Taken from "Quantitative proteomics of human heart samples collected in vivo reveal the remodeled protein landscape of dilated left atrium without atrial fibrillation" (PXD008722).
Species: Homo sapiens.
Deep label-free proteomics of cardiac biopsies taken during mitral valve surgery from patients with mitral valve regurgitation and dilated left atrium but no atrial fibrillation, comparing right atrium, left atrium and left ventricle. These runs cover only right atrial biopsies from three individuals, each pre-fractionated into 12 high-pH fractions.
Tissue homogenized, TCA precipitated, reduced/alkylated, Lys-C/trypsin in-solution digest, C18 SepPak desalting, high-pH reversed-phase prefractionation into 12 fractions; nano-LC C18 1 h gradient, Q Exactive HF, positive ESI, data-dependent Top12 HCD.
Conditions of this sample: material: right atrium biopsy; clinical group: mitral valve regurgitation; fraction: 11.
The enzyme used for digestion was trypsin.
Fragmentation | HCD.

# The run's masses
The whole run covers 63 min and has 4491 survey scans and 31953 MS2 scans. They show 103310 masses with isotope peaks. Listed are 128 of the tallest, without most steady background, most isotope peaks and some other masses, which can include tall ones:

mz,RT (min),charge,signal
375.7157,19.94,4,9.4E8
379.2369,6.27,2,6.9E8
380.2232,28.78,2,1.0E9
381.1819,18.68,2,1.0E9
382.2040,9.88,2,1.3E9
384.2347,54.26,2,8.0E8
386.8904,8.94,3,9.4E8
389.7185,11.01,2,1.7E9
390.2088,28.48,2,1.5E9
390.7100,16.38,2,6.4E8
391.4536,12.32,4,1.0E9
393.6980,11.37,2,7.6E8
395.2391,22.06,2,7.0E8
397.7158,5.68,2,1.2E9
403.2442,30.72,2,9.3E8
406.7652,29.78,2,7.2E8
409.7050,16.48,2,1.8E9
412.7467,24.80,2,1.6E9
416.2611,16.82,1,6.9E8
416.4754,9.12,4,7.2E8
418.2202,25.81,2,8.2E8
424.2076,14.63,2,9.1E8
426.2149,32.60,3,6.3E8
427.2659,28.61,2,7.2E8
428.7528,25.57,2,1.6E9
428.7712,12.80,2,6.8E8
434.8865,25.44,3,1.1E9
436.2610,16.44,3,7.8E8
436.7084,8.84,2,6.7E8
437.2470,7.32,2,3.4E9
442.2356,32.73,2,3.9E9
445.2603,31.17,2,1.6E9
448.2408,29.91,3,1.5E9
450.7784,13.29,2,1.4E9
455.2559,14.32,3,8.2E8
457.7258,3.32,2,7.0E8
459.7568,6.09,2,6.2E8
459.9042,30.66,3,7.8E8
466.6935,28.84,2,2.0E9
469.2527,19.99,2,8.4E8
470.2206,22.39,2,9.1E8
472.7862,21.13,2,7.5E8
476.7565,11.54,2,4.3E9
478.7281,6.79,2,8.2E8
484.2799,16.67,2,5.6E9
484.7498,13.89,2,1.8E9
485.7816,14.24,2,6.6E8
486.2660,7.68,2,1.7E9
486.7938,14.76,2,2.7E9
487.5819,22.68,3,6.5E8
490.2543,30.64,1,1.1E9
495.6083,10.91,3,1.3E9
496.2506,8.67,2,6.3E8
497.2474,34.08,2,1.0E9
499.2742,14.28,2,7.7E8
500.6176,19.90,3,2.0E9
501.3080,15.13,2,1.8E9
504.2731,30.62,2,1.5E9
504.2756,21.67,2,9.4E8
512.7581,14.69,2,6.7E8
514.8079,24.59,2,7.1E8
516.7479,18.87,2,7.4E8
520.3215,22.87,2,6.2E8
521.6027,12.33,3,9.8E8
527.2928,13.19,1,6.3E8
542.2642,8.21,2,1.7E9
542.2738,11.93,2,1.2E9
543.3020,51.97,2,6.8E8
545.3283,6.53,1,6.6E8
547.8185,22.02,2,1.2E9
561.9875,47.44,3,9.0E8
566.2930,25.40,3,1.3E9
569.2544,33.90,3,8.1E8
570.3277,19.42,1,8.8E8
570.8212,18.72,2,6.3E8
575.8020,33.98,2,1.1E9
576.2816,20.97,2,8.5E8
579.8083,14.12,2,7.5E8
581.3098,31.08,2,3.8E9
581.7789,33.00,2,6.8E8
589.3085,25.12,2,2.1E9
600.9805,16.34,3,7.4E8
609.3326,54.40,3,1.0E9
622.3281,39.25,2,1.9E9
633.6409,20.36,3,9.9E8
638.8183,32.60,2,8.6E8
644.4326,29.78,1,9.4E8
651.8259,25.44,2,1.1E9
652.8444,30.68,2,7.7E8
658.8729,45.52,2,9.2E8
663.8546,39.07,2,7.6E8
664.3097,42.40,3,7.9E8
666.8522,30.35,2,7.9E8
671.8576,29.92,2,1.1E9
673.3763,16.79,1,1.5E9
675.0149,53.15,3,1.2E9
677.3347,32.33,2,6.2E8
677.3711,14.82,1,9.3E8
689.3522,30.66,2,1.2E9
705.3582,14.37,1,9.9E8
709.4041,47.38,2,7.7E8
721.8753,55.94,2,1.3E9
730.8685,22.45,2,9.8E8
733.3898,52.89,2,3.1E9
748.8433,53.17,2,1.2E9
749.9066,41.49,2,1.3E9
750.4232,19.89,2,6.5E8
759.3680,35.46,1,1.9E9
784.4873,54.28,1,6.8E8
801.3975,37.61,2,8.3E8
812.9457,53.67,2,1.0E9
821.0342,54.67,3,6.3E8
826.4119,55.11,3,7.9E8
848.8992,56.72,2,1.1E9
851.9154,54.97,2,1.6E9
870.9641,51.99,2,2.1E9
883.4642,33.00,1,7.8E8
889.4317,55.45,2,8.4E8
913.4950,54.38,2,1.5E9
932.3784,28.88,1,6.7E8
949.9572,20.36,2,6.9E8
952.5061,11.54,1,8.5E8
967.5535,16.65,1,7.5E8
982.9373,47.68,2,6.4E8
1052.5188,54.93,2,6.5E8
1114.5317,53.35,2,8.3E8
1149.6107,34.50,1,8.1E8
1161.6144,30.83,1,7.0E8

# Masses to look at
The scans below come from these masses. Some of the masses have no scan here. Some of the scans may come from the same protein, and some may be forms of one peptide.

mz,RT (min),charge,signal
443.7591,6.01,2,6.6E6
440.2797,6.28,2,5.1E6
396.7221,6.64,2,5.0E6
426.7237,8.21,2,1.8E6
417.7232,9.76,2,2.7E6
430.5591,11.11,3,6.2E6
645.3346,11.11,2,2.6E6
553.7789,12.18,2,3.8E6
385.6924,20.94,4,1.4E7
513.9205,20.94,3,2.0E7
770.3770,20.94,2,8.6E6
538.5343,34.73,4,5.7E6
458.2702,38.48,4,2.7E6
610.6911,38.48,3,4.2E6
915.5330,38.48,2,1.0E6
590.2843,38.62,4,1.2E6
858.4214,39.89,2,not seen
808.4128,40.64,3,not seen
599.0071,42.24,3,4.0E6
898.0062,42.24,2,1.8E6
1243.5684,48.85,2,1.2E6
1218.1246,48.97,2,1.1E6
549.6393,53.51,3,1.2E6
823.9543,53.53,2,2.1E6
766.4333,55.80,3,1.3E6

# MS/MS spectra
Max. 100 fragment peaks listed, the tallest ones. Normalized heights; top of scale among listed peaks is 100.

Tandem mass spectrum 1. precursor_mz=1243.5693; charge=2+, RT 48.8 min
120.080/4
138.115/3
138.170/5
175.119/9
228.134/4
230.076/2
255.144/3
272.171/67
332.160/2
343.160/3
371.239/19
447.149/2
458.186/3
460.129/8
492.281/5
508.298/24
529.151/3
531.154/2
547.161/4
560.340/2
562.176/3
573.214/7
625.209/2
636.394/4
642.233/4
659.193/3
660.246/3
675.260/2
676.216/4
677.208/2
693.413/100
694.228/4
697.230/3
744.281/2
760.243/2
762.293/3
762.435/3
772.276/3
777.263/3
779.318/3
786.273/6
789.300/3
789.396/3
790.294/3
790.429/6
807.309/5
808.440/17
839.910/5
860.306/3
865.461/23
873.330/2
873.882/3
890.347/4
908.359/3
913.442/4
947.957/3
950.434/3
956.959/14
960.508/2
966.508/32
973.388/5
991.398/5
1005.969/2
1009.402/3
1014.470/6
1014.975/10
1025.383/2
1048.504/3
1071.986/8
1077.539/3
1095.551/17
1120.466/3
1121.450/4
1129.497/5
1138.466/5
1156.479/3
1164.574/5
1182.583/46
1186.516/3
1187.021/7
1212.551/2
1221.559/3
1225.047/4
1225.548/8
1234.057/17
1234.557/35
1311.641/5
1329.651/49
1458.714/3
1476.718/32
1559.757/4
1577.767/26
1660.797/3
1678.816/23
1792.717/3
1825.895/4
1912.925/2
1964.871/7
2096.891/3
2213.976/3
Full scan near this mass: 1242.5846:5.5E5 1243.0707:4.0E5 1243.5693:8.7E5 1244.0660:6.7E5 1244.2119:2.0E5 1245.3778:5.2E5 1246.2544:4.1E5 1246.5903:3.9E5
Ion assignments: 175.119 (y1 +R), 272.171 (y2 +P), 371.239 (y3 +V), 508.298 (y4 +H), 636.394 (y5 +K), 693.413 (y6 +G), 808.440 (y7 +N[+0.9840]), 865.461 (y8 +G), 966.508 (y9 +T), 1095.551 (y10 +E), 1182.583 (y11 +S), 1329.651 (y12 +F), 1476.718 (y13 +F), 1577.767 (y14 +T), 1678.816 (y15 +T), 839.910 (y15^2+), 1825.895 (y16 +F), 913.442 (y16^2+), 1912.925 (y17 +S), 956.959 (y17^2+), 1014.470 (y18^2+ +D), 1071.986 (y19^2+ +D), 1129.497 (y20^2+ +D), 1186.516 (y21^2+ +N), 228.134 (b2 +IN), 343.160 (b3 +D), 458.186 (b4 +D), 573.214 (b5 +D), 660.246 (b6 +S), 807.309 (b7 +F), 908.359 (b8 +T), 1009.402 (b9 +T), 1156.479 (b10 +F), 1792.717 (b16), 2213.976 (b20), 255.144 (y2-NH3), 1077.539 (y10-H2O), 1164.574 (y11-H2O), 1311.641 (y12-H2O), 1458.714 (y13-H2O), 1559.757 (y14-H2O), 1660.797 (y15-H2O), 947.957 (y17-H2O^2+), 1005.969 (y18-NH3^2+), 642.233 (b6-H2O), 789.300 (b7-H2O), 790.294 (b7-NH3), 890.347 (b8-H2O), 991.398 (b9-H2O), 1138.466 (b10-H2O), 2096.891 (b19-H2O), 779.318 (a7), 1234.057 (precursor-H2O^2+), 1234.557 (precursor-NH3^2+), 230.076 (internal-ND), 460.129 (internal-NDDD), 120.080 (immonium F), 1014.975 (y18^2+ isotope), 1187.021 (y21^2+ isotope)
Top candidate: INDDDSFTTFFSETGN[+0.9840]GKHVPR selected as M+1, 90%

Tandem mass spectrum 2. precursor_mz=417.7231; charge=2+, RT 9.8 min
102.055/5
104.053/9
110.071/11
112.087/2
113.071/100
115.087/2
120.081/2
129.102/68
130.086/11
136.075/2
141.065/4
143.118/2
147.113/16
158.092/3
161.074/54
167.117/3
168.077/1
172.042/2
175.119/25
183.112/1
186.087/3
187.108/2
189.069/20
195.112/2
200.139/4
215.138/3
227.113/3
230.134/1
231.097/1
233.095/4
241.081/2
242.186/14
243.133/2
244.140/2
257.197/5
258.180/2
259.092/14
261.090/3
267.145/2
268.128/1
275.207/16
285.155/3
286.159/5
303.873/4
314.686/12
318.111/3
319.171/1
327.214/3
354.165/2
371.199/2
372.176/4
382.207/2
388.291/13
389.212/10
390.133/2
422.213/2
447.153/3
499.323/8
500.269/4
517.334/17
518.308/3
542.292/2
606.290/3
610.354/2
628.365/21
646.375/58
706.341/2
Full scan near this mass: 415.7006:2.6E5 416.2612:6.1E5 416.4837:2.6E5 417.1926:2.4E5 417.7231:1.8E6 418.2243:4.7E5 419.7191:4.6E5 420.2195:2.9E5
Ion assignments: 147.113 (y1 +K), 275.207 (y2 +K), 388.291 (y3 +L), 517.334 (y4 +E), 646.375 (y5 +E), 389.212 (y6^2+ +M), 189.069 (b2 +GM), 318.111 (b3 +E), 447.153 (b4 +E), 129.102 (y1-H2O), 130.086 (y1-NH3), 257.197 (y2-H2O), 258.180 (y2-NH3), 499.323 (y4-H2O), 628.365 (y5-H2O), 314.686 (y5-H2O^2+), 161.074 (a2), 215.138 (internal-EL-CO), 231.097 (internal-EE-CO), 233.095 (internal-ME-CO), 241.081 (internal-EE-H2O), 242.186 (internal-LK), 243.133 (internal-EL), 259.092 (internal-EE), 261.090 (internal-ME), 354.165 (internal-EEL-H2O), 372.176 (internal-EEL), 390.133 (internal-MEE), 500.269 (internal-EELK), 102.055 (immonium E), 104.053 (immonium M)
Top candidate: GMEELKK, 99%

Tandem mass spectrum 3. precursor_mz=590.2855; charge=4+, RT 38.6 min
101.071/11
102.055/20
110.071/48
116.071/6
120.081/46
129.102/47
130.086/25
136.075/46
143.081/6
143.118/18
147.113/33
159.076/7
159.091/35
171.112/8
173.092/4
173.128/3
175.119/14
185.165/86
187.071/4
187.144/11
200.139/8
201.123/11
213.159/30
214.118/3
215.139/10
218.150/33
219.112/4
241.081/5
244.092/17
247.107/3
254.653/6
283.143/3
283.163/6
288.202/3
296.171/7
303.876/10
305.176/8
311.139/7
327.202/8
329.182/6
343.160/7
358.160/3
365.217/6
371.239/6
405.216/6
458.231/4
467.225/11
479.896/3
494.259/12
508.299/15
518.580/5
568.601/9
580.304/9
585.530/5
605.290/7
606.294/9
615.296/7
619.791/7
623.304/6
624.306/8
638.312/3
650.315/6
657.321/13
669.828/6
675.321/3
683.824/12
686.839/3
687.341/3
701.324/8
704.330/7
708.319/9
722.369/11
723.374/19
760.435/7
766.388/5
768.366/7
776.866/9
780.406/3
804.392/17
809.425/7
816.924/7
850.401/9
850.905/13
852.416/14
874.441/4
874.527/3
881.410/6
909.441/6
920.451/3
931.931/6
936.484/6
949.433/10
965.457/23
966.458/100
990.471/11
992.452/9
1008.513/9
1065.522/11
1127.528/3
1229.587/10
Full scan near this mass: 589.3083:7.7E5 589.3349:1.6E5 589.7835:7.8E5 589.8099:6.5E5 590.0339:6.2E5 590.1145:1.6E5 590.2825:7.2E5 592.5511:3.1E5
Ion assignments: 147.113 (y1 +K), 218.150 (y2 +A), 494.259 (y4 +FE), 657.321 (y5 +Y), 804.392 (y6 +F), 990.471 (y7 +W), 1127.528 (y8 +H), 215.139 (b2 +TI), 371.239 (b3 +R), 508.299 (b4 +H), 254.653 (b4^2+), 305.176 (b5^2+ +T), 809.425 (b7 +AE), 405.216 (b7^2+), 1229.587 (b10 +YQE), 615.296 (b10^2+), 683.824 (b11^2+ +H), 776.866 (b12^2+ +W), 850.401 (b13^2+ +F), 931.931 (b14^2+ +Y), 129.102 (y1-H2O), 130.086 (y1-NH3), 200.139 (y2-H2O), 201.123 (y2-NH3), 329.182 (y3-H2O), 296.171 (b5-H2O^2+), 606.294 (b10-H2O^2+), 187.144 (a2), 585.530 (precursor-NH3^4+), 173.092 (internal-TA), 283.143 (internal-FY-CO), 311.139 (internal-FY), 101.071 (immonium Q), 102.055 (immonium E), 110.071 (immonium H), 120.081 (immonium F), 136.075 (immonium Y), 159.091 (immonium W), 850.905 (b13^2+ isotope)
Top candidate: TIRHTAEYQEHWFYFEAK selected as M+2, 99%

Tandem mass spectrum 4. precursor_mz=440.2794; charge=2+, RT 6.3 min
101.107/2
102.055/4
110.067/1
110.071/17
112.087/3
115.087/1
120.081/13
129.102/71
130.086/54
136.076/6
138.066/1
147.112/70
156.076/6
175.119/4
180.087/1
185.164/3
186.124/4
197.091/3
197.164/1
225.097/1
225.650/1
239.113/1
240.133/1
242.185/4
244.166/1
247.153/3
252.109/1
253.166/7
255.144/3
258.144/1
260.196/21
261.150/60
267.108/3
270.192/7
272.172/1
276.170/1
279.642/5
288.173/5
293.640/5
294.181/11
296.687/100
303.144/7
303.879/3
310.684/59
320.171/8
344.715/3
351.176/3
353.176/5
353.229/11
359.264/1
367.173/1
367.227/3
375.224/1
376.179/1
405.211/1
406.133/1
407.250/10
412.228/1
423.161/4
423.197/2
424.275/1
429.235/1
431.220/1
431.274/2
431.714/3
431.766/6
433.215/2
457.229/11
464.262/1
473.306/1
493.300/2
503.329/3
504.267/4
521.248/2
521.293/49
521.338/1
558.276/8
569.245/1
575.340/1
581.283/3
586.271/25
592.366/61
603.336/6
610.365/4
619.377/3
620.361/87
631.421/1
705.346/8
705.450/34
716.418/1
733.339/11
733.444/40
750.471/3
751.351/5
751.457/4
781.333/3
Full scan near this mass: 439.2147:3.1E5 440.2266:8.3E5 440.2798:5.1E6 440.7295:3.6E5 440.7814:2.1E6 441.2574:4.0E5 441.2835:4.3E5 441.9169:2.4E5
Ion assignments: 147.112 (y1 +K), 260.196 (y2 +I), 359.264 (y3 +V), 473.306 (y4 +N), 610.365 (y5 +H), 270.192 (b2 +LR), 407.250 (b3 +H), 521.293 (b4 +N), 261.150 (b4^2+), 620.361 (b5 +V), 310.684 (b5^2+), 733.444 (b6 +I), 367.227 (b6^2+), 129.102 (y1-H2O), 130.086 (y1-NH3), 242.185 (y2-H2O), 375.224 (y6-NH3^2+), 253.166 (b2-NH3), 504.267 (b4-NH3), 603.336 (b5-NH3), 716.418 (b6-NH3), 493.300 (a4), 592.366 (a5), 705.450 (a6), 431.274 (precursor-H2O^2+), 431.766 (precursor-NH3^2+), 252.109 (internal-HN), 351.176 (internal-HNV), 464.262 (internal-HNVI), 101.107 (immonium K), 110.071 (immonium H), 112.087 (immonium R-NH3)
Top candidate: LRHNVIK, 99%

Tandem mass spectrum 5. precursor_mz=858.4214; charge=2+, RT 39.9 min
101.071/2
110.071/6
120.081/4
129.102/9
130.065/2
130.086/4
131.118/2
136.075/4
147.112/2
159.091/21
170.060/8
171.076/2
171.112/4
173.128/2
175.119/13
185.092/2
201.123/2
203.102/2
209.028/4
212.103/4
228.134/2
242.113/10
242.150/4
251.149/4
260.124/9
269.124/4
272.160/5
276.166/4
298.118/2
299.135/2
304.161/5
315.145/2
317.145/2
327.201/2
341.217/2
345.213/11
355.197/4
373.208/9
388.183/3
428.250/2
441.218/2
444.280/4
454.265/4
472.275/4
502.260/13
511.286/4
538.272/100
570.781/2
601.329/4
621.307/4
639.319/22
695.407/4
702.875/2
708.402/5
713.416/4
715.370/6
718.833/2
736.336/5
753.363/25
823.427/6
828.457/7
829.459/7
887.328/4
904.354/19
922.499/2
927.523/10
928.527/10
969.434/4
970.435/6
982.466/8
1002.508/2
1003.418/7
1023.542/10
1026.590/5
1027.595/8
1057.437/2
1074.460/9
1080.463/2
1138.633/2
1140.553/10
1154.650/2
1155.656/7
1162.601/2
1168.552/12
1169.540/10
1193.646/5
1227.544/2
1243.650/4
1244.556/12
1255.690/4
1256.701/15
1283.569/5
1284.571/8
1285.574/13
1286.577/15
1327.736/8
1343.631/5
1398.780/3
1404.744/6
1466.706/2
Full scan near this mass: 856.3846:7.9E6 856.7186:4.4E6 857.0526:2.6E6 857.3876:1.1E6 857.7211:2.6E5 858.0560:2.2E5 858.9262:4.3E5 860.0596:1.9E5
Ion assignments: 175.119 (y1 +R), 304.161 (y2 +E), 441.218 (y3 +H), 538.272 (y4 +P), 639.319 (y5 +T), 753.363 (y6 +N), 904.354 (y7 +C[+47.9847]), 1003.418 (y8 +V), 1074.460 (y9 +A), 1244.556 (y11 +GL), 1343.631 (y12 +V), 203.102 (b2 +TT), 260.124 (b3 +G), 373.208 (b4 +L), 472.275 (b5 +V), 713.416 (b8 +GLA), 621.307 (y5-H2O), 736.336 (y6-NH3), 887.328 (y7-NH3), 1057.437 (y9-NH3), 1169.540 (y10-H2O), 1227.544 (y11-NH3), 185.092 (b2-H2O), 242.113 (b3-H2O), 355.197 (b4-H2O), 454.265 (b5-H2O), 511.286 (b6-H2O), 695.407 (b8-H2O), 345.213 (a4), 444.280 (a5), 171.112 (internal-GL), 242.150 (internal-GLA), 272.160 (internal-TGL), 327.201 (internal-GLVG), 341.217 (internal-VGLA), 110.071 (immonium H)
Top candidate: TTGLVGLAVC[+47.9847]NTPHER, 90%

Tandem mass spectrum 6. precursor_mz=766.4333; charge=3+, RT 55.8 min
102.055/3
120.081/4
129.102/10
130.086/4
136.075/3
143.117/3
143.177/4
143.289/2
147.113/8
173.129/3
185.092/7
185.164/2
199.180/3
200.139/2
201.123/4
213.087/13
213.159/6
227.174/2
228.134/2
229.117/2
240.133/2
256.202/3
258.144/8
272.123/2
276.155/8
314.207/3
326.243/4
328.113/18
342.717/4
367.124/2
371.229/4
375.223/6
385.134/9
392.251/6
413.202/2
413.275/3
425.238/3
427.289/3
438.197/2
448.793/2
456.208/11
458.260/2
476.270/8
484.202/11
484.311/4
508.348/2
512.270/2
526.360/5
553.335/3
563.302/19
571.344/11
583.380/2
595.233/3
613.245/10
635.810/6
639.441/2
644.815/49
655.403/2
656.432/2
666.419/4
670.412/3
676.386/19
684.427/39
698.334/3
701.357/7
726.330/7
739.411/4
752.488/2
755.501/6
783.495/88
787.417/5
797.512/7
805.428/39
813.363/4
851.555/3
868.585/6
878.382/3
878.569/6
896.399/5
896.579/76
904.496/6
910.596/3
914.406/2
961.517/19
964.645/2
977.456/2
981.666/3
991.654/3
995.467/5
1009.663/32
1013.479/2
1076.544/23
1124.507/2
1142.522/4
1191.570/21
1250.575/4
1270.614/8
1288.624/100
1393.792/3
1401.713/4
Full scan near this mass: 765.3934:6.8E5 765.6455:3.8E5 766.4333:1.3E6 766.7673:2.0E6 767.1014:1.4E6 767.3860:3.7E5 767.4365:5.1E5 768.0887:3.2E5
Ion assignments: 147.113 (y1 +K), 276.155 (y2 +E), 375.223 (y3 +V), 476.270 (y4 +T), 563.302 (y5 +S), 676.386 (y6 +L), 805.428 (y7 +E), 904.496 (y8 +V), 961.517 (y9 +G), 1076.544 (y10 +D), 1191.570 (y11 +D), 1288.624 (y12 +P), 644.815 (y12^2+), 1401.713 (y13 +L), 701.357 (y13^2+), 258.144 (b2 +KE), 371.229 (b3 +L), 458.260 (b4 +S), 571.344 (b5 +L), 684.427 (b6 +L), 342.717 (b6^2+), 783.495 (b7 +V), 392.251 (b7^2+), 896.579 (b8 +L), 448.793 (b8^2+), 1009.663 (b9 +L), 1393.792 (b13), 129.102 (y1-H2O), 130.086 (y1-NH3), 787.417 (y7-H2O), 1270.614 (y12-H2O), 635.810 (y12-H2O^2+), 240.133 (b2-H2O), 553.335 (b5-H2O), 666.419 (b6-H2O), 878.569 (b8-H2O), 991.654 (b9-H2O), 656.432 (a6), 755.501 (a7), 868.585 (a8), 981.666 (a9), 173.129 (internal-LS-CO), 185.092 (internal-PD-CO), 185.164 (internal-LV-CO), 199.180 (internal-LL-CO), 201.123 (internal-LS), 213.087 (internal-PD), 213.159 (internal-LV), 227.174 (internal-LL), 229.117 (internal-VE), 272.123 (internal-DGV), 314.207 (internal-LSL), 326.243 (internal-LLV), 328.113 (internal-PDD), 385.134 (internal-PDDG), 413.275 (internal-SLLV), 427.289 (internal-LSLL), 484.202 (internal-PDDGV), 613.245 (internal-PDDGVE), 102.055 (immonium E)
Top candidate: KELSLLVLLPDDGVELSTVEK, 99%

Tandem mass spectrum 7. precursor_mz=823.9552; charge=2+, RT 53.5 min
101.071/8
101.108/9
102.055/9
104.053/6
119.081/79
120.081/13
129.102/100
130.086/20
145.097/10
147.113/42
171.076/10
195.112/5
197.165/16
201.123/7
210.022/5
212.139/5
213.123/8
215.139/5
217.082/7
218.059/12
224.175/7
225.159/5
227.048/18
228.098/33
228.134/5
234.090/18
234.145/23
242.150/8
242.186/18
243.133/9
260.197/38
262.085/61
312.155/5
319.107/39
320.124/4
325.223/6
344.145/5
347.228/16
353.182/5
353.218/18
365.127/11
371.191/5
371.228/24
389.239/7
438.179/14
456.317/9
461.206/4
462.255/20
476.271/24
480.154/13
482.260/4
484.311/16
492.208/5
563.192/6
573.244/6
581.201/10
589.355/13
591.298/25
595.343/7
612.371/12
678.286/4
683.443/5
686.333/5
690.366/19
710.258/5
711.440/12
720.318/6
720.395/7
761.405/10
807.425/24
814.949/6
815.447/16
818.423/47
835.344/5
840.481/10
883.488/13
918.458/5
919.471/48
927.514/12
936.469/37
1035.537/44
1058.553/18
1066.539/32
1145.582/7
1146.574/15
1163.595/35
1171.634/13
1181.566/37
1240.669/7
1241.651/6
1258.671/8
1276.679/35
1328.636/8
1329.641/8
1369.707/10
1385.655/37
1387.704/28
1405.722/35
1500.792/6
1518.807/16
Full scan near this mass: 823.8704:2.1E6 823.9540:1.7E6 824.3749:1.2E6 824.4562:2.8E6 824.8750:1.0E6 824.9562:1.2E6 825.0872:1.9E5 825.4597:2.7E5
Ion assignments: 147.113 (y1 +K), 260.197 (y2 +I), 389.239 (y3 +E), 476.271 (y4 +S), 589.355 (y5 +L), 720.395 (y6 +M), 807.425 (y7 +S), 936.469 (y8 +E), 1035.537 (y9 +V), 1163.595 (y10 +Q), 1276.679 (y11 +L), 1405.722 (y12 +E), 1518.807 (y13 +L), 242.186 (b2 +KL), 371.228 (b3 +E), 484.311 (b4 +L), 612.371 (b5 +Q), 711.440 (b6 +V), 840.481 (b7 +E), 927.514 (b8 +S), 1058.553 (b9 +M), 1171.634 (b10 +L), 1258.671 (b11 +S), 1387.704 (b12 +E), 1500.792 (b13 +I), 129.102 (y1-H2O), 130.086 (y1-NH3), 918.458 (y8-H2O), 1145.582 (y10-H2O), 1146.574 (y10-NH3), 224.175 (b2-H2O), 225.159 (b2-NH3), 353.218 (b3-H2O), 595.343 (b5-NH3), 1240.669 (b11-H2O), 1241.651 (b11-NH3), 1369.707 (b12-H2O), 101.108 (a1), 456.317 (a4), 683.443 (a6), 814.949 (precursor-H2O^2+), 815.447 (precursor-NH3^2+), 201.123 (internal-LS), 215.139 (internal-LE-CO), 217.082 (internal-ES), 228.134 (internal-QV), 242.150 (internal-LQ), 243.133 (internal-LE), 353.182 (internal-ELQ-H2O), 371.191 (internal-ELQ), 461.206 (internal-ESML), 101.071 (immonium Q), 102.055 (immonium E), 104.053 (immonium M)
Top candidate: KLELQVESMLSEIK, 99%
Probable second peptide in the scan: TC[+57.0215]GFDFTGAVEDISK/2 at m/z 823.87, with 234.145 (y2), 262.085 (b2), 319.107 (b3), 347.228 (y3), 462.255 (y4), 581.201 (b5), 591.298 (y5), 690.366 (y6), 761.405 (y7), 818.423 (y8), 919.471 (y9), 1066.539 (y10), 1181.566 (y11), 1328.636 (y12), 1385.655 (y13)

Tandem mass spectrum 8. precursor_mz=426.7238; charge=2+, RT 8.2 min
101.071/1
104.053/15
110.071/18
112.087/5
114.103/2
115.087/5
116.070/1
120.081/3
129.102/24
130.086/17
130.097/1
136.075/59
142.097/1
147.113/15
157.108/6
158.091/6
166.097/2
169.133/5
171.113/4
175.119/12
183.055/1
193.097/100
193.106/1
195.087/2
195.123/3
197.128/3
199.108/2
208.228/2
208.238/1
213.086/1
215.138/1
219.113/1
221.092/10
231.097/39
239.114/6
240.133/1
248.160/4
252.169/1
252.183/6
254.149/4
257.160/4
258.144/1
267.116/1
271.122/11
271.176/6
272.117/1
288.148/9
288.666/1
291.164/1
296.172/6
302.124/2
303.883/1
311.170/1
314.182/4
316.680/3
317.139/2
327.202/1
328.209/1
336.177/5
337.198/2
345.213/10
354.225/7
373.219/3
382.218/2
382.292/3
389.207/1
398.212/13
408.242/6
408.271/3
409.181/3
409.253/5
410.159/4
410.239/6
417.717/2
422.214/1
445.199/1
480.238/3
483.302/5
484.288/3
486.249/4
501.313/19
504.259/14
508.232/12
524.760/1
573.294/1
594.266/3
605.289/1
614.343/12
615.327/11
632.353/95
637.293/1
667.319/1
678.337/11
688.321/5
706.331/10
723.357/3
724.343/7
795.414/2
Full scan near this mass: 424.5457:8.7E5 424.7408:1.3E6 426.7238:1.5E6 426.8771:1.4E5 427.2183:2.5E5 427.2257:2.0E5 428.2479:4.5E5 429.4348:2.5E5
Ion assignments: 147.113 (y1 +K), 248.160 (y2 +T), 345.213 (y3 +P), 501.313 (y4 +R), 632.353 (y5 +M), 316.680 (y5^2+), 795.414 (y6 +Y), 398.212 (y6^2+), 221.092 (b2 +GY), 508.232 (b4 +MR), 605.289 (b5 +P), 706.331 (b6 +T), 129.102 (y1-H2O), 130.086 (y1-NH3), 327.202 (y3-H2O), 483.302 (y4-H2O), 484.288 (y4-NH3), 614.343 (y5-H2O), 615.327 (y5-NH3), 389.207 (y6-H2O^2+), 688.321 (b6-H2O), 193.097 (a2), 480.238 (a4), 678.337 (a6), 417.717 (precursor-H2O^2+), 171.113 (internal-PT-CO), 199.108 (internal-PT), 288.148 (internal-MR), 486.249 (internal-MRPT), 104.053 (immonium M), 112.087 (immonium R-NH3), 136.075 (immonium Y)
Top candidate: GYMRPTK, 99%

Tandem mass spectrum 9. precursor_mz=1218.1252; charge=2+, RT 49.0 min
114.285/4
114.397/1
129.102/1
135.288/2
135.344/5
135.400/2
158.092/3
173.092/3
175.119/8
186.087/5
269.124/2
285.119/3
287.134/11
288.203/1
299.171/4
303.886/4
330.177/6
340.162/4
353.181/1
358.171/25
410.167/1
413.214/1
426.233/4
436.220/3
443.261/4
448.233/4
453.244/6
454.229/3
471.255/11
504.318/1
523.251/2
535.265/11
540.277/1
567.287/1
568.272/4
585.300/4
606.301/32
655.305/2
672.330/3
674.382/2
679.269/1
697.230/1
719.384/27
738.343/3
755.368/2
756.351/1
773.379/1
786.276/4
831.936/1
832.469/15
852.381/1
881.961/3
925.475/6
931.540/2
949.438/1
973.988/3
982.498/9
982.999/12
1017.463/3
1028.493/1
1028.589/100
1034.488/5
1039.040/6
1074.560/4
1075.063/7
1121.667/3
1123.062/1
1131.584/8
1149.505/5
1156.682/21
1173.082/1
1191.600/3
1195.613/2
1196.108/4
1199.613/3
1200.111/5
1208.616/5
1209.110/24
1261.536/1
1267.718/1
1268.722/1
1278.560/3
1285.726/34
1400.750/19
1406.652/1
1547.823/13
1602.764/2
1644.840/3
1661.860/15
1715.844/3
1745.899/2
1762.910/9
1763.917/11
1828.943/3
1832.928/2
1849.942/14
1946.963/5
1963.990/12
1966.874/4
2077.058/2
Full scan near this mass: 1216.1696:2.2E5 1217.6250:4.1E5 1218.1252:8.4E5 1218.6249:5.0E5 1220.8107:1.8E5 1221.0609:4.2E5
Ion assignments: 175.119 (y1 +R), 288.203 (y2 +L), 448.233 (y3 +C[+57.0215]), 535.265 (y4 +S), 606.301 (y5 +A), 719.384 (y6 +I), 832.469 (y7 +I), 931.540 (y8 +V), 1028.589 (y9 +P), 1156.682 (y10 +K), 1285.726 (y11 +E), 1400.750 (y12 +D), 1547.823 (y13 +F), 1661.860 (y14 +N), 1762.910 (y15 +T), 881.961 (y15^2+), 1849.942 (y16 +S), 925.475 (y16^2+), 1963.990 (y17 +N), 982.498 (y17^2+), 2077.058 (y18 +L), 1039.040 (y18^2+), 1074.560 (y19^2+ +A), 1131.584 (y20^2+ +N), 173.092 (b2 +TA), 287.134 (b3 +N), 358.171 (b4 +A), 471.255 (b5 +L), 585.300 (b6 +N), 672.330 (b7 +S), 773.379 (b8 +T), 1034.488 (b10 +NF), 1149.505 (b11 +D), 1278.560 (b12 +E), 1406.652 (b13 +K), 1602.764 (b15 +PV), 1715.844 (b16 +I), 1828.943 (b17 +I), 158.092 (y1-NH3), 1267.718 (y11-H2O), 1644.840 (y14-NH3), 1745.899 (y15-NH3), 1832.928 (y16-NH3), 1946.963 (y17-NH3), 973.988 (y17-NH3^2+), 1123.062 (y20-NH3^2+), 269.124 (b3-H2O), 340.162 (b4-H2O), 453.244 (b5-H2O), 454.229 (b5-NH3), 567.287 (b6-H2O), 568.272 (b6-NH3), 655.305 (b7-NH3), 755.368 (b8-H2O), 756.351 (b8-NH3), 1017.463 (b10-NH3), 1261.536 (b12-NH3), 330.177 (a4), 443.261 (a5), 1208.616 (precursor-H2O^2+), 1209.110 (precursor-NH3^2+), 186.087 (internal-AN), 299.171 (internal-NAL), 413.214 (internal-NALN), 982.999 (y17^2+ isotope), 1075.063 (y19^2+ isotope), 1268.722 (y11-H2O isotope), 1763.917 (y15 isotope)
Top candidate: TANALNSTNFDEKPVIIASC[+57.0215]LR selected as M+1, 99%

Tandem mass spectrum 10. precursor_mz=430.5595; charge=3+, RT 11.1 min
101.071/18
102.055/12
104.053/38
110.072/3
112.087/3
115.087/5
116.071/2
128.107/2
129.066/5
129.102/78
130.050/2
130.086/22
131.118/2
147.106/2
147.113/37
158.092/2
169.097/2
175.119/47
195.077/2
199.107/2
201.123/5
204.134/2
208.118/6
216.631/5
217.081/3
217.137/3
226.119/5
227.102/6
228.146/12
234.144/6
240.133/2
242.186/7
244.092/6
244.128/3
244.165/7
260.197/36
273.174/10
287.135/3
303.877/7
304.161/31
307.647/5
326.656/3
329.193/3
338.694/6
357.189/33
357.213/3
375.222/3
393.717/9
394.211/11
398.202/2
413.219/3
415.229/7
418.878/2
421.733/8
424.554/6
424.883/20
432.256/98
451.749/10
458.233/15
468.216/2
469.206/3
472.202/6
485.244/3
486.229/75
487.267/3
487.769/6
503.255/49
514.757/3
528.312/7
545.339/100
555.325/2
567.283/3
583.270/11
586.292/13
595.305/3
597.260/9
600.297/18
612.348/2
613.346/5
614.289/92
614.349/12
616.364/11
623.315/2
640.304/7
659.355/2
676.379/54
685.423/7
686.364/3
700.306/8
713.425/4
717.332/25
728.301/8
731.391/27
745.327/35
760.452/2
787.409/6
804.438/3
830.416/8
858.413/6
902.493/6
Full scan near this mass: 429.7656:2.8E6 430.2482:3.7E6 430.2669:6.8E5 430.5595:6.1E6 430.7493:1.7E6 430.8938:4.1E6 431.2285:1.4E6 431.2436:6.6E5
Ion assignments: 175.119 (y1 +R), 304.161 (y2 +E), 432.256 (y3 +K), 216.631 (y3^2+), 545.339 (y4 +L), 273.174 (y4^2+), 676.379 (y5 +M), 338.694 (y5^2+), 804.438 (y6 +Q), 567.283 (y9^2+ +AEE), 228.146 (b2 +RA), 357.189 (b3 +E), 486.229 (b4 +E), 614.289 (b5 +Q), 307.647 (b5^2+), 745.327 (b6 +M), 858.413 (b7 +L), 158.092 (y1-NH3), 287.135 (y2-NH3), 415.229 (y3-NH3), 208.118 (y3-NH3^2+), 528.312 (y4-NH3), 659.355 (y5-NH3), 787.409 (y6-NH3), 393.717 (y6-H2O^2+), 394.211 (y6-NH3^2+), 468.216 (b4-H2O), 469.206 (b4-NH3), 597.260 (b5-NH3), 728.301 (b6-NH3), 485.244 (b8-NH3^2+), 329.193 (a3), 458.233 (a4), 586.292 (a5), 717.332 (a6), 830.416 (a7), 424.554 (precursor-H2O^3+), 424.883 (precursor-NH3^3+), 242.186 (internal-LK), 101.071 (immonium Q), 102.055 (immonium E), 104.053 (immonium M), 112.087 (immonium R-NH3)
Top candidate: RAEEQMLKER, 99%

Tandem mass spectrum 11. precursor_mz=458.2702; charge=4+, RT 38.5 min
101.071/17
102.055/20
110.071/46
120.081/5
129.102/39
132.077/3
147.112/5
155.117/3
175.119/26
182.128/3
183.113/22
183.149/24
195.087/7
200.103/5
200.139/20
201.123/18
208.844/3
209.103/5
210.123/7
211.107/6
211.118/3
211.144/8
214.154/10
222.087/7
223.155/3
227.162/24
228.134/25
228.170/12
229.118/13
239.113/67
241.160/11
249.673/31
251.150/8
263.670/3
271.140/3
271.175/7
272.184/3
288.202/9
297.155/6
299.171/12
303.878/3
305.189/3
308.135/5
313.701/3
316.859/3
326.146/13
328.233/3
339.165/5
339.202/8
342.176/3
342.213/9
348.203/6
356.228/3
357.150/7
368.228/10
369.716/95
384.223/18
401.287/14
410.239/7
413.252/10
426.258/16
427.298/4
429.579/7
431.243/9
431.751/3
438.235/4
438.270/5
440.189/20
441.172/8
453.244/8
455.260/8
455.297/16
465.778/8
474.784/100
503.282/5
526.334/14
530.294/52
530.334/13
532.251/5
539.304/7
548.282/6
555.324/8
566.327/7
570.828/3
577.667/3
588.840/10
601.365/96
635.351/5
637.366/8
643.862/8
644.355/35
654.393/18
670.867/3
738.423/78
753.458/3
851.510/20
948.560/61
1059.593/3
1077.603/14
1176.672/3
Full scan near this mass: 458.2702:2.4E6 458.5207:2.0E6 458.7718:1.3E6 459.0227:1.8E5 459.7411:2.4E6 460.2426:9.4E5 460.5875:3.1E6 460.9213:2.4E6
Ion assignments: 175.119 (y1 +R), 288.202 (y2 +L), 401.287 (y3 +I), 530.334 (y4 +E), 601.365 (y5 +A), 738.423 (y6 +H), 369.716 (y6^2+), 851.510 (y7 +L), 426.258 (y7^2+), 948.560 (y8 +P), 474.784 (y8^2+), 316.859 (y8^3+), 1077.603 (y9 +E), 539.304 (y9^2+), 1176.672 (y10 +V), 588.840 (y10^2+), 577.667 (y15^3+), 228.170 (b2 +VK), 342.213 (b3 +N), 455.297 (b4 +L), 526.334 (b5 +A), 263.670 (b5^2+), 654.393 (b6 +Q), 753.458 (b7 +V), 271.175 (y2-NH3), 465.778 (y8-H2O^2+), 1059.593 (y9-H2O), 530.294 (y9-H2O^2+), 643.862 (y11-H2O^2+), 644.355 (y11-NH3^2+), 211.144 (b2-NH3), 438.270 (b4-NH3), 637.366 (b6-NH3), 368.228 (b7-H2O^2+), 200.103 (internal-AQ), 200.139 (internal-NL-CO), 201.123 (internal-VE-CO), 209.103 (internal-HA), 211.107 (internal-VE-H2O), 223.155 (internal-LH-CO), 228.134 (internal-NL), 229.118 (internal-VE), 251.150 (internal-LH), 299.171 (internal-NLA), 348.203 (internal-PLH), 356.228 (internal-KNL), 548.282 (internal-PLHAE), 101.071 (immonium Q), 102.055 (immonium E), 110.071 (immonium H)
Top candidate: VKNLAQVEPLHAEILR, 99%

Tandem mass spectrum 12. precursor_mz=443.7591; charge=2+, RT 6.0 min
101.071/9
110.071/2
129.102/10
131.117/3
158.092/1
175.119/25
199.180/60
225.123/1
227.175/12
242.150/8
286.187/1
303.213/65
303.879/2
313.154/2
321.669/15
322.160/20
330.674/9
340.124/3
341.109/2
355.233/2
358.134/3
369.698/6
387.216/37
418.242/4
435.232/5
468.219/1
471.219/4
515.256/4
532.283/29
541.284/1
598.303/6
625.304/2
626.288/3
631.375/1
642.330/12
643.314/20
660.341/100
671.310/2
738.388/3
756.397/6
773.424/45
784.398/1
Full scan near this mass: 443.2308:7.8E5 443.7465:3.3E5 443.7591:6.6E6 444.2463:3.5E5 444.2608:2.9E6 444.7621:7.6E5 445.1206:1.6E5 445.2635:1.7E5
Ion assignments: 175.119 (y1 +R), 303.213 (y2 +K), 418.242 (y3 +D), 532.283 (y4 +N), 660.341 (y5 +Q), 330.674 (y5^2+), 773.424 (y6 +L), 387.216 (y6^2+), 227.175 (b2 +IL), 355.233 (b3 +Q), 158.092 (y1-NH3), 286.187 (y2-NH3), 515.256 (y4-NH3), 642.330 (y5-H2O), 643.314 (y5-NH3), 321.669 (y5-H2O^2+), 322.160 (y5-NH3^2+), 756.397 (y6-NH3), 199.180 (a2), 242.150 (internal-LQ), 358.134 (internal-QND), 471.219 (internal-LQND), 101.071 (immonium Q)
Top candidate: ILQNDKR, 99%

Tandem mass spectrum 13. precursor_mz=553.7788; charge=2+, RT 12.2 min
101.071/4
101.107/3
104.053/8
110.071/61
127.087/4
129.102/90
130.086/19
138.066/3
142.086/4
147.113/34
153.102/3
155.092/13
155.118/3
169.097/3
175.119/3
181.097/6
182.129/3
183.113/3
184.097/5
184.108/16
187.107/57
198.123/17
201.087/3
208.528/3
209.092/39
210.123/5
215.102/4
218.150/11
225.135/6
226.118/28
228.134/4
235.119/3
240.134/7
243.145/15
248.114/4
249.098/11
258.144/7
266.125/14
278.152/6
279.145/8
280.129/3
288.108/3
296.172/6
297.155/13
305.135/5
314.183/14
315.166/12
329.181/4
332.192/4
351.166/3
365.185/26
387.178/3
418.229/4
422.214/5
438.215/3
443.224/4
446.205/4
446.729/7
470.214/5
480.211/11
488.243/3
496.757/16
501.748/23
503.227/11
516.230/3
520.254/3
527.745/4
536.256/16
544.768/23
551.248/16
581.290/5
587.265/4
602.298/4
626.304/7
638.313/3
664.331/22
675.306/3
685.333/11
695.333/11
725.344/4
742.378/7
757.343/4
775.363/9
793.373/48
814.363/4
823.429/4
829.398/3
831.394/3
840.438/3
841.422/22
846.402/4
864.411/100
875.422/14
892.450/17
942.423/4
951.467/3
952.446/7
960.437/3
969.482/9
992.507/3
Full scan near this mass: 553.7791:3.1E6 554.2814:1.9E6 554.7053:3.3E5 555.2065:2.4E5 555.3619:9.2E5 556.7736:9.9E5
Ion assignments: 147.113 (y1 +K), 278.152 (y2 +M), 365.185 (y3 +S), 480.211 (y4 +D), 551.248 (y5 +A), 664.331 (y6 +L), 793.373 (y7 +E), 864.411 (y8 +A), 992.507 (y9 +K), 496.757 (y9^2+), 243.145 (b2 +NK), 314.183 (b3 +A), 443.224 (b4 +E), 742.378 (b7 +LAD), 829.398 (b8 +S), 960.437 (b9 +M), 129.102 (y1-H2O), 130.086 (y1-NH3), 775.363 (y7-H2O), 846.402 (y8-H2O), 488.243 (y9-NH3^2+), 225.135 (b2-H2O), 226.118 (b2-NH3), 296.172 (b3-H2O), 297.155 (b3-NH3), 725.344 (b7-NH3), 544.768 (precursor-H2O^2+), 329.181 (internal-KAE), 101.107 (immonium K), 104.053 (immonium M)
Top candidate: NKAELADSMK, 99%

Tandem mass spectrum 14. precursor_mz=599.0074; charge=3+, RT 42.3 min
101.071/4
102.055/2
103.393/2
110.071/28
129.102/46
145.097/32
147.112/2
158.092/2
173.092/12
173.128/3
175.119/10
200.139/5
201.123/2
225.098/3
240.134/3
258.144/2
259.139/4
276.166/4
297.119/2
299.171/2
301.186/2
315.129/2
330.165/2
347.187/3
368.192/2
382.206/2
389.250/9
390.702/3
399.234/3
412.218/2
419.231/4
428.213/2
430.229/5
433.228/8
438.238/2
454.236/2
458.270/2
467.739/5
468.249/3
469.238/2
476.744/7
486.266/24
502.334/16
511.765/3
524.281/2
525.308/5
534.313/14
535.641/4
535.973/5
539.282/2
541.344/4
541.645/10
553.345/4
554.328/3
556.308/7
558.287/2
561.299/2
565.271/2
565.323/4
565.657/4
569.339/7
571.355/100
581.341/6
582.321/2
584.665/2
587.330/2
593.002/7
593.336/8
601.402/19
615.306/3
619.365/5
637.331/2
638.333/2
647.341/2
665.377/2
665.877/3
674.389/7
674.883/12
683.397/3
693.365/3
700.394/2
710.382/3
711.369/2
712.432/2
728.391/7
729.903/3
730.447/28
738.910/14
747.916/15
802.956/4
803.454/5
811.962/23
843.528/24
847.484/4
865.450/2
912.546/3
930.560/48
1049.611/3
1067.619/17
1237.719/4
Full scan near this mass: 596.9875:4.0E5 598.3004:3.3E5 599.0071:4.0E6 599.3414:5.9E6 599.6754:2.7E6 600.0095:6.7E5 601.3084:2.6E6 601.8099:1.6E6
Ion assignments: 175.119 (y1 +R), 276.166 (y2 +T), 389.250 (y3 +I), 502.334 (y4 +L), 601.402 (y5 +V), 730.447 (y6 +E), 843.528 (y7 +L), 930.560 (y8 +S), 1067.619 (y9 +H), 534.313 (y9^2+), 1237.719 (y11 +GI), 619.365 (y11^2+), 683.397 (y12^2+ +Q), 747.916 (y13^2+ +E), 811.962 (y14^2+ +K), 541.645 (y14^3+), 847.484 (y15^2+ +A), 565.323 (y15^3+), 173.092 (b2 +TA), 301.186 (b3 +K), 430.229 (b4 +E), 558.287 (b5 +Q), 615.306 (b6 +G), 728.391 (b7 +I), 865.450 (b8 +H), 433.228 (b8^2+), 476.744 (b9^2+ +S), 647.341 (b12^2+ +LEV), 158.092 (y1-NH3), 259.139 (y2-NH3), 712.432 (y6-H2O), 912.546 (y8-H2O), 1049.611 (y9-H2O), 525.308 (y9-H2O^2+), 674.389 (y12-H2O^2+), 674.883 (y12-NH3^2+), 738.910 (y13-H2O^2+), 802.956 (y14-H2O^2+), 803.454 (y14-NH3^2+), 412.218 (b4-H2O), 710.382 (b7-H2O), 711.369 (b7-NH3), 467.739 (b9-H2O^2+), 524.281 (b10-H2O^2+), 638.333 (b12-H2O^2+), 145.097 (a2), 700.394 (a7), 593.002 (precursor-H2O^3+), 593.336 (precursor-NH3^3+), 173.128 (internal-SL-CO), 200.139 (internal-AK), 201.123 (internal-SL), 225.098 (internal-HS), 240.134 (internal-KE-H2O), 258.144 (internal-KE), 297.119 (internal-EQG-H2O), 299.171 (internal-QGI), 315.129 (internal-EQG), 330.165 (internal-SLE), 428.213 (internal-EQGI), 101.071 (immonium Q), 102.055 (immonium E), 110.071 (immonium H), 565.657 (y15^3+ isotope)
Top candidate: TAKEQGIHSLEVLITR, 99%

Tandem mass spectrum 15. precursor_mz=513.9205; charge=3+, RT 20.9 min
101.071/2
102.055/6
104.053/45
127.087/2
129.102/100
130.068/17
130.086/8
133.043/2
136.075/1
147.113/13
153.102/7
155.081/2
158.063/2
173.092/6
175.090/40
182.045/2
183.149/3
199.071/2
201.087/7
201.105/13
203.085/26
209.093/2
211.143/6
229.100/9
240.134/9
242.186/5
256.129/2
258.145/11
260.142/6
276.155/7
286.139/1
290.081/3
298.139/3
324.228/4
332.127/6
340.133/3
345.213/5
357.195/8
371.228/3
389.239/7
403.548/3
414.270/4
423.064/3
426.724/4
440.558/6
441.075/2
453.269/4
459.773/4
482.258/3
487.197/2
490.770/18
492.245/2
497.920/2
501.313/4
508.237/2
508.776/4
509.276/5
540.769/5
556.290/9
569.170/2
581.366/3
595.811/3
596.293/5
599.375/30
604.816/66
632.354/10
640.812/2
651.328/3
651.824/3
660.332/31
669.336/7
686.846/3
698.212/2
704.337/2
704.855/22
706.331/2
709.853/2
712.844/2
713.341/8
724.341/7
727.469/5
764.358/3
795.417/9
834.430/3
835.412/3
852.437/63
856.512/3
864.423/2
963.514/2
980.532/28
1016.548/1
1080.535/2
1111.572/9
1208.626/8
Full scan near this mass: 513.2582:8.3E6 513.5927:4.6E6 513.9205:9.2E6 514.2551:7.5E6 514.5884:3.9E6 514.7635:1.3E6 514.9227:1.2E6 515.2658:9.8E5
Against scan 8, the neutral mass is about 687.31 Da heavier. Recurring here: scan 8's y1, y3, y4, y5 and y6.
Ion assignments: 147.113 (y1 +K), 345.213 (y3 +PT), 501.313 (y4 +R), 632.354 (y5 +M), 795.417 (y6 +Y), 852.437 (y7 +G), 426.724 (y7^2+), 980.532 (y8 +K), 490.770 (y8^2+), 1111.572 (y9 +M), 556.290 (y9^2+), 1208.626 (y10 +P), 604.816 (y10^2+), 403.548 (y10^3+), 669.336 (y11^2+ +E), 704.855 (y12^2+ +A), 203.085 (b2 +MA), 332.127 (b3 +E), 129.102 (y1-H2O), 130.086 (y1-NH3), 834.430 (y7-H2O), 835.412 (y7-NH3), 963.514 (y8-NH3), 482.258 (y8-NH3^2+), 595.811 (y10-H2O^2+), 660.332 (y11-H2O^2+), 175.090 (a2), 173.092 (internal-AE-CO), 201.087 (internal-AE), 201.105 (internal-PM-CO), 229.100 (internal-PM), 260.142 (internal-MK), 298.139 (internal-AEP), 357.195 (internal-PMK), 508.237 (internal-GYMR), 102.055 (immonium E), 104.053 (immonium M), 136.075 (immonium Y)
Top candidate: MAEPMKGYMRPTK, 99%

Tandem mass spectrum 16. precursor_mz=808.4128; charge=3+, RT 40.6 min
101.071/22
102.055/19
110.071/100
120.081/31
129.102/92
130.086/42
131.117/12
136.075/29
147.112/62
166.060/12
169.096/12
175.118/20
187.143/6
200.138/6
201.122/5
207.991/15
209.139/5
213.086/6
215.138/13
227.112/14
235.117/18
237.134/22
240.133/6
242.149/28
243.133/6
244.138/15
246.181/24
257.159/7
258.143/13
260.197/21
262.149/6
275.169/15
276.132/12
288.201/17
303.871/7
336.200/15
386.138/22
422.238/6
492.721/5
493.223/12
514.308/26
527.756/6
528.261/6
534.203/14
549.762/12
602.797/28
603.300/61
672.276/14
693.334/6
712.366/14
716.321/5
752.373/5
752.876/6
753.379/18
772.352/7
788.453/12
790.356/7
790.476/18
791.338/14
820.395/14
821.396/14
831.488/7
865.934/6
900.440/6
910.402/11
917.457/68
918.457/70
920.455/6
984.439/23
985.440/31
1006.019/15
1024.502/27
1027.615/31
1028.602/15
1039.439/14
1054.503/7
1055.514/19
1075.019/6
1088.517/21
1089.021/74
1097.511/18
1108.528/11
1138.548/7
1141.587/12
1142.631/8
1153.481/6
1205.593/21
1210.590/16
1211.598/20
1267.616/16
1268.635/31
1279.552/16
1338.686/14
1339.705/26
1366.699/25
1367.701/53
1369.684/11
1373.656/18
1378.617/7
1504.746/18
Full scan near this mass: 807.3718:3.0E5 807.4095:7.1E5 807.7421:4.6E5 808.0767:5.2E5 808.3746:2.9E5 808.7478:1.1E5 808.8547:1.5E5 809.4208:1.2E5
Ion assignments: 147.112 (y1 +K), 260.197 (y2 +L), 831.488 (y7), 1027.615 (y9 +PV), 514.308 (y9^2+), 1142.631 (y10 +D), 243.133 (b2 +LE), 1039.439 (b10), 1024.502 (b19^2+), 1138.548 (b21^2+ +DL), 129.102 (y1-H2O), 130.086 (y1-NH3), 215.138 (a2), 101.071 (immonium Q), 102.055 (immonium E), 110.071 (immonium H)
Top candidate: LEPHASMESGLQDPVNTKLDLK selected as M+1, 75% or none of these, 25%

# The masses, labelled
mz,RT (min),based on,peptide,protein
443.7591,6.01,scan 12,ILQNDKR,TCERG1
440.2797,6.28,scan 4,LRHNVIK,PSMD3
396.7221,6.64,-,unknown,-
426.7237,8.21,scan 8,GYMRPTK,MAP4 (or a close relative)
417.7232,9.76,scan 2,GMEELKK,TCERG1
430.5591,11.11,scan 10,RAEEQMLKER,EIF3A
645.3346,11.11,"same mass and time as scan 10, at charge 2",RAEEQMLKER,EIF3A
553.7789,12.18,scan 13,NKAELADSMK,MAP4
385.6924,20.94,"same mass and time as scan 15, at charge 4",MAEPMKGYMRPTK,MAP4 (or a close relative)
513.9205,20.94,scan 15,MAEPMKGYMRPTK,MAP4 (or a close relative)
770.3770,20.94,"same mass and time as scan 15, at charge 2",MAEPMKGYMRPTK,MAP4 (or a close relative)
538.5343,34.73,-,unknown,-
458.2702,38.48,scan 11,VKNLAQVEPLHAEILR,ABCA8
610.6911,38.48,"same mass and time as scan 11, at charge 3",VKNLAQVEPLHAEILR,ABCA8
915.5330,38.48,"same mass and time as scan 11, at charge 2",VKNLAQVEPLHAEILR,ABCA8
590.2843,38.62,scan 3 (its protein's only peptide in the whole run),TIRHTAEYQEHWFYFEAK selected as M+2,ADPRHL1 (rests on one peptide)
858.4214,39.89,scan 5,TTGLVGLAVC[+47.9847]NTPHER,NDUFA5
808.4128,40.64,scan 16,LEPHASMESGLQDPVNTKLDLK selected as M+1 (uncertain),"VPS13D, if the peptide is right"
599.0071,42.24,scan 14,TAKEQGIHSLEVLITR,CLPB (or a close relative)
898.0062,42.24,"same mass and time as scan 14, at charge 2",TAKEQGIHSLEVLITR,CLPB (or a close relative)
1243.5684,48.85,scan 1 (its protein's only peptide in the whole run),INDDDSFTTFFSETGN[+0.9840]GKHVPR selected as M+1,TUBA8 (rests on one peptide)
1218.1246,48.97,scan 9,TANALNSTNFDEKPVIIASC[+57.0215]LR selected as M+1,ABCA8
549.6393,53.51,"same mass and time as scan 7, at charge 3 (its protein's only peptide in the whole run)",KLELQVESMLSEIK,OPTN (rests on one peptide)
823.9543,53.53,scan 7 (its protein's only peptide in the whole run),KLELQVESMLSEIK,OPTN (rests on one peptide)
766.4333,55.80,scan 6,KELSLLVLLPDDGVELSTVEK,SERPINB9

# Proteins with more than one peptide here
- Scans 2 and 12: 2 peptides of Transcription elongation regulator 1 (TCERG1, O14776). These scans cover residues 580-586 and 1050-1056 of its 1098 residues.
- Scans 8, 13 and 15: 3 peptides of Isoform 4 of Microtubule-associated protein 4 (MAP4, P27816-4). These scans cover residues 136-145 and 364-376 of its 872 residues. 2 of the peptides could also come from a close relative.
- Scans 9 and 11: 2 peptides of ABC-type organic anion transporter ABCA8 (ABCA8, O94911). These scans cover residues 1265-1286 and 1519-1534 of its 1621 residues.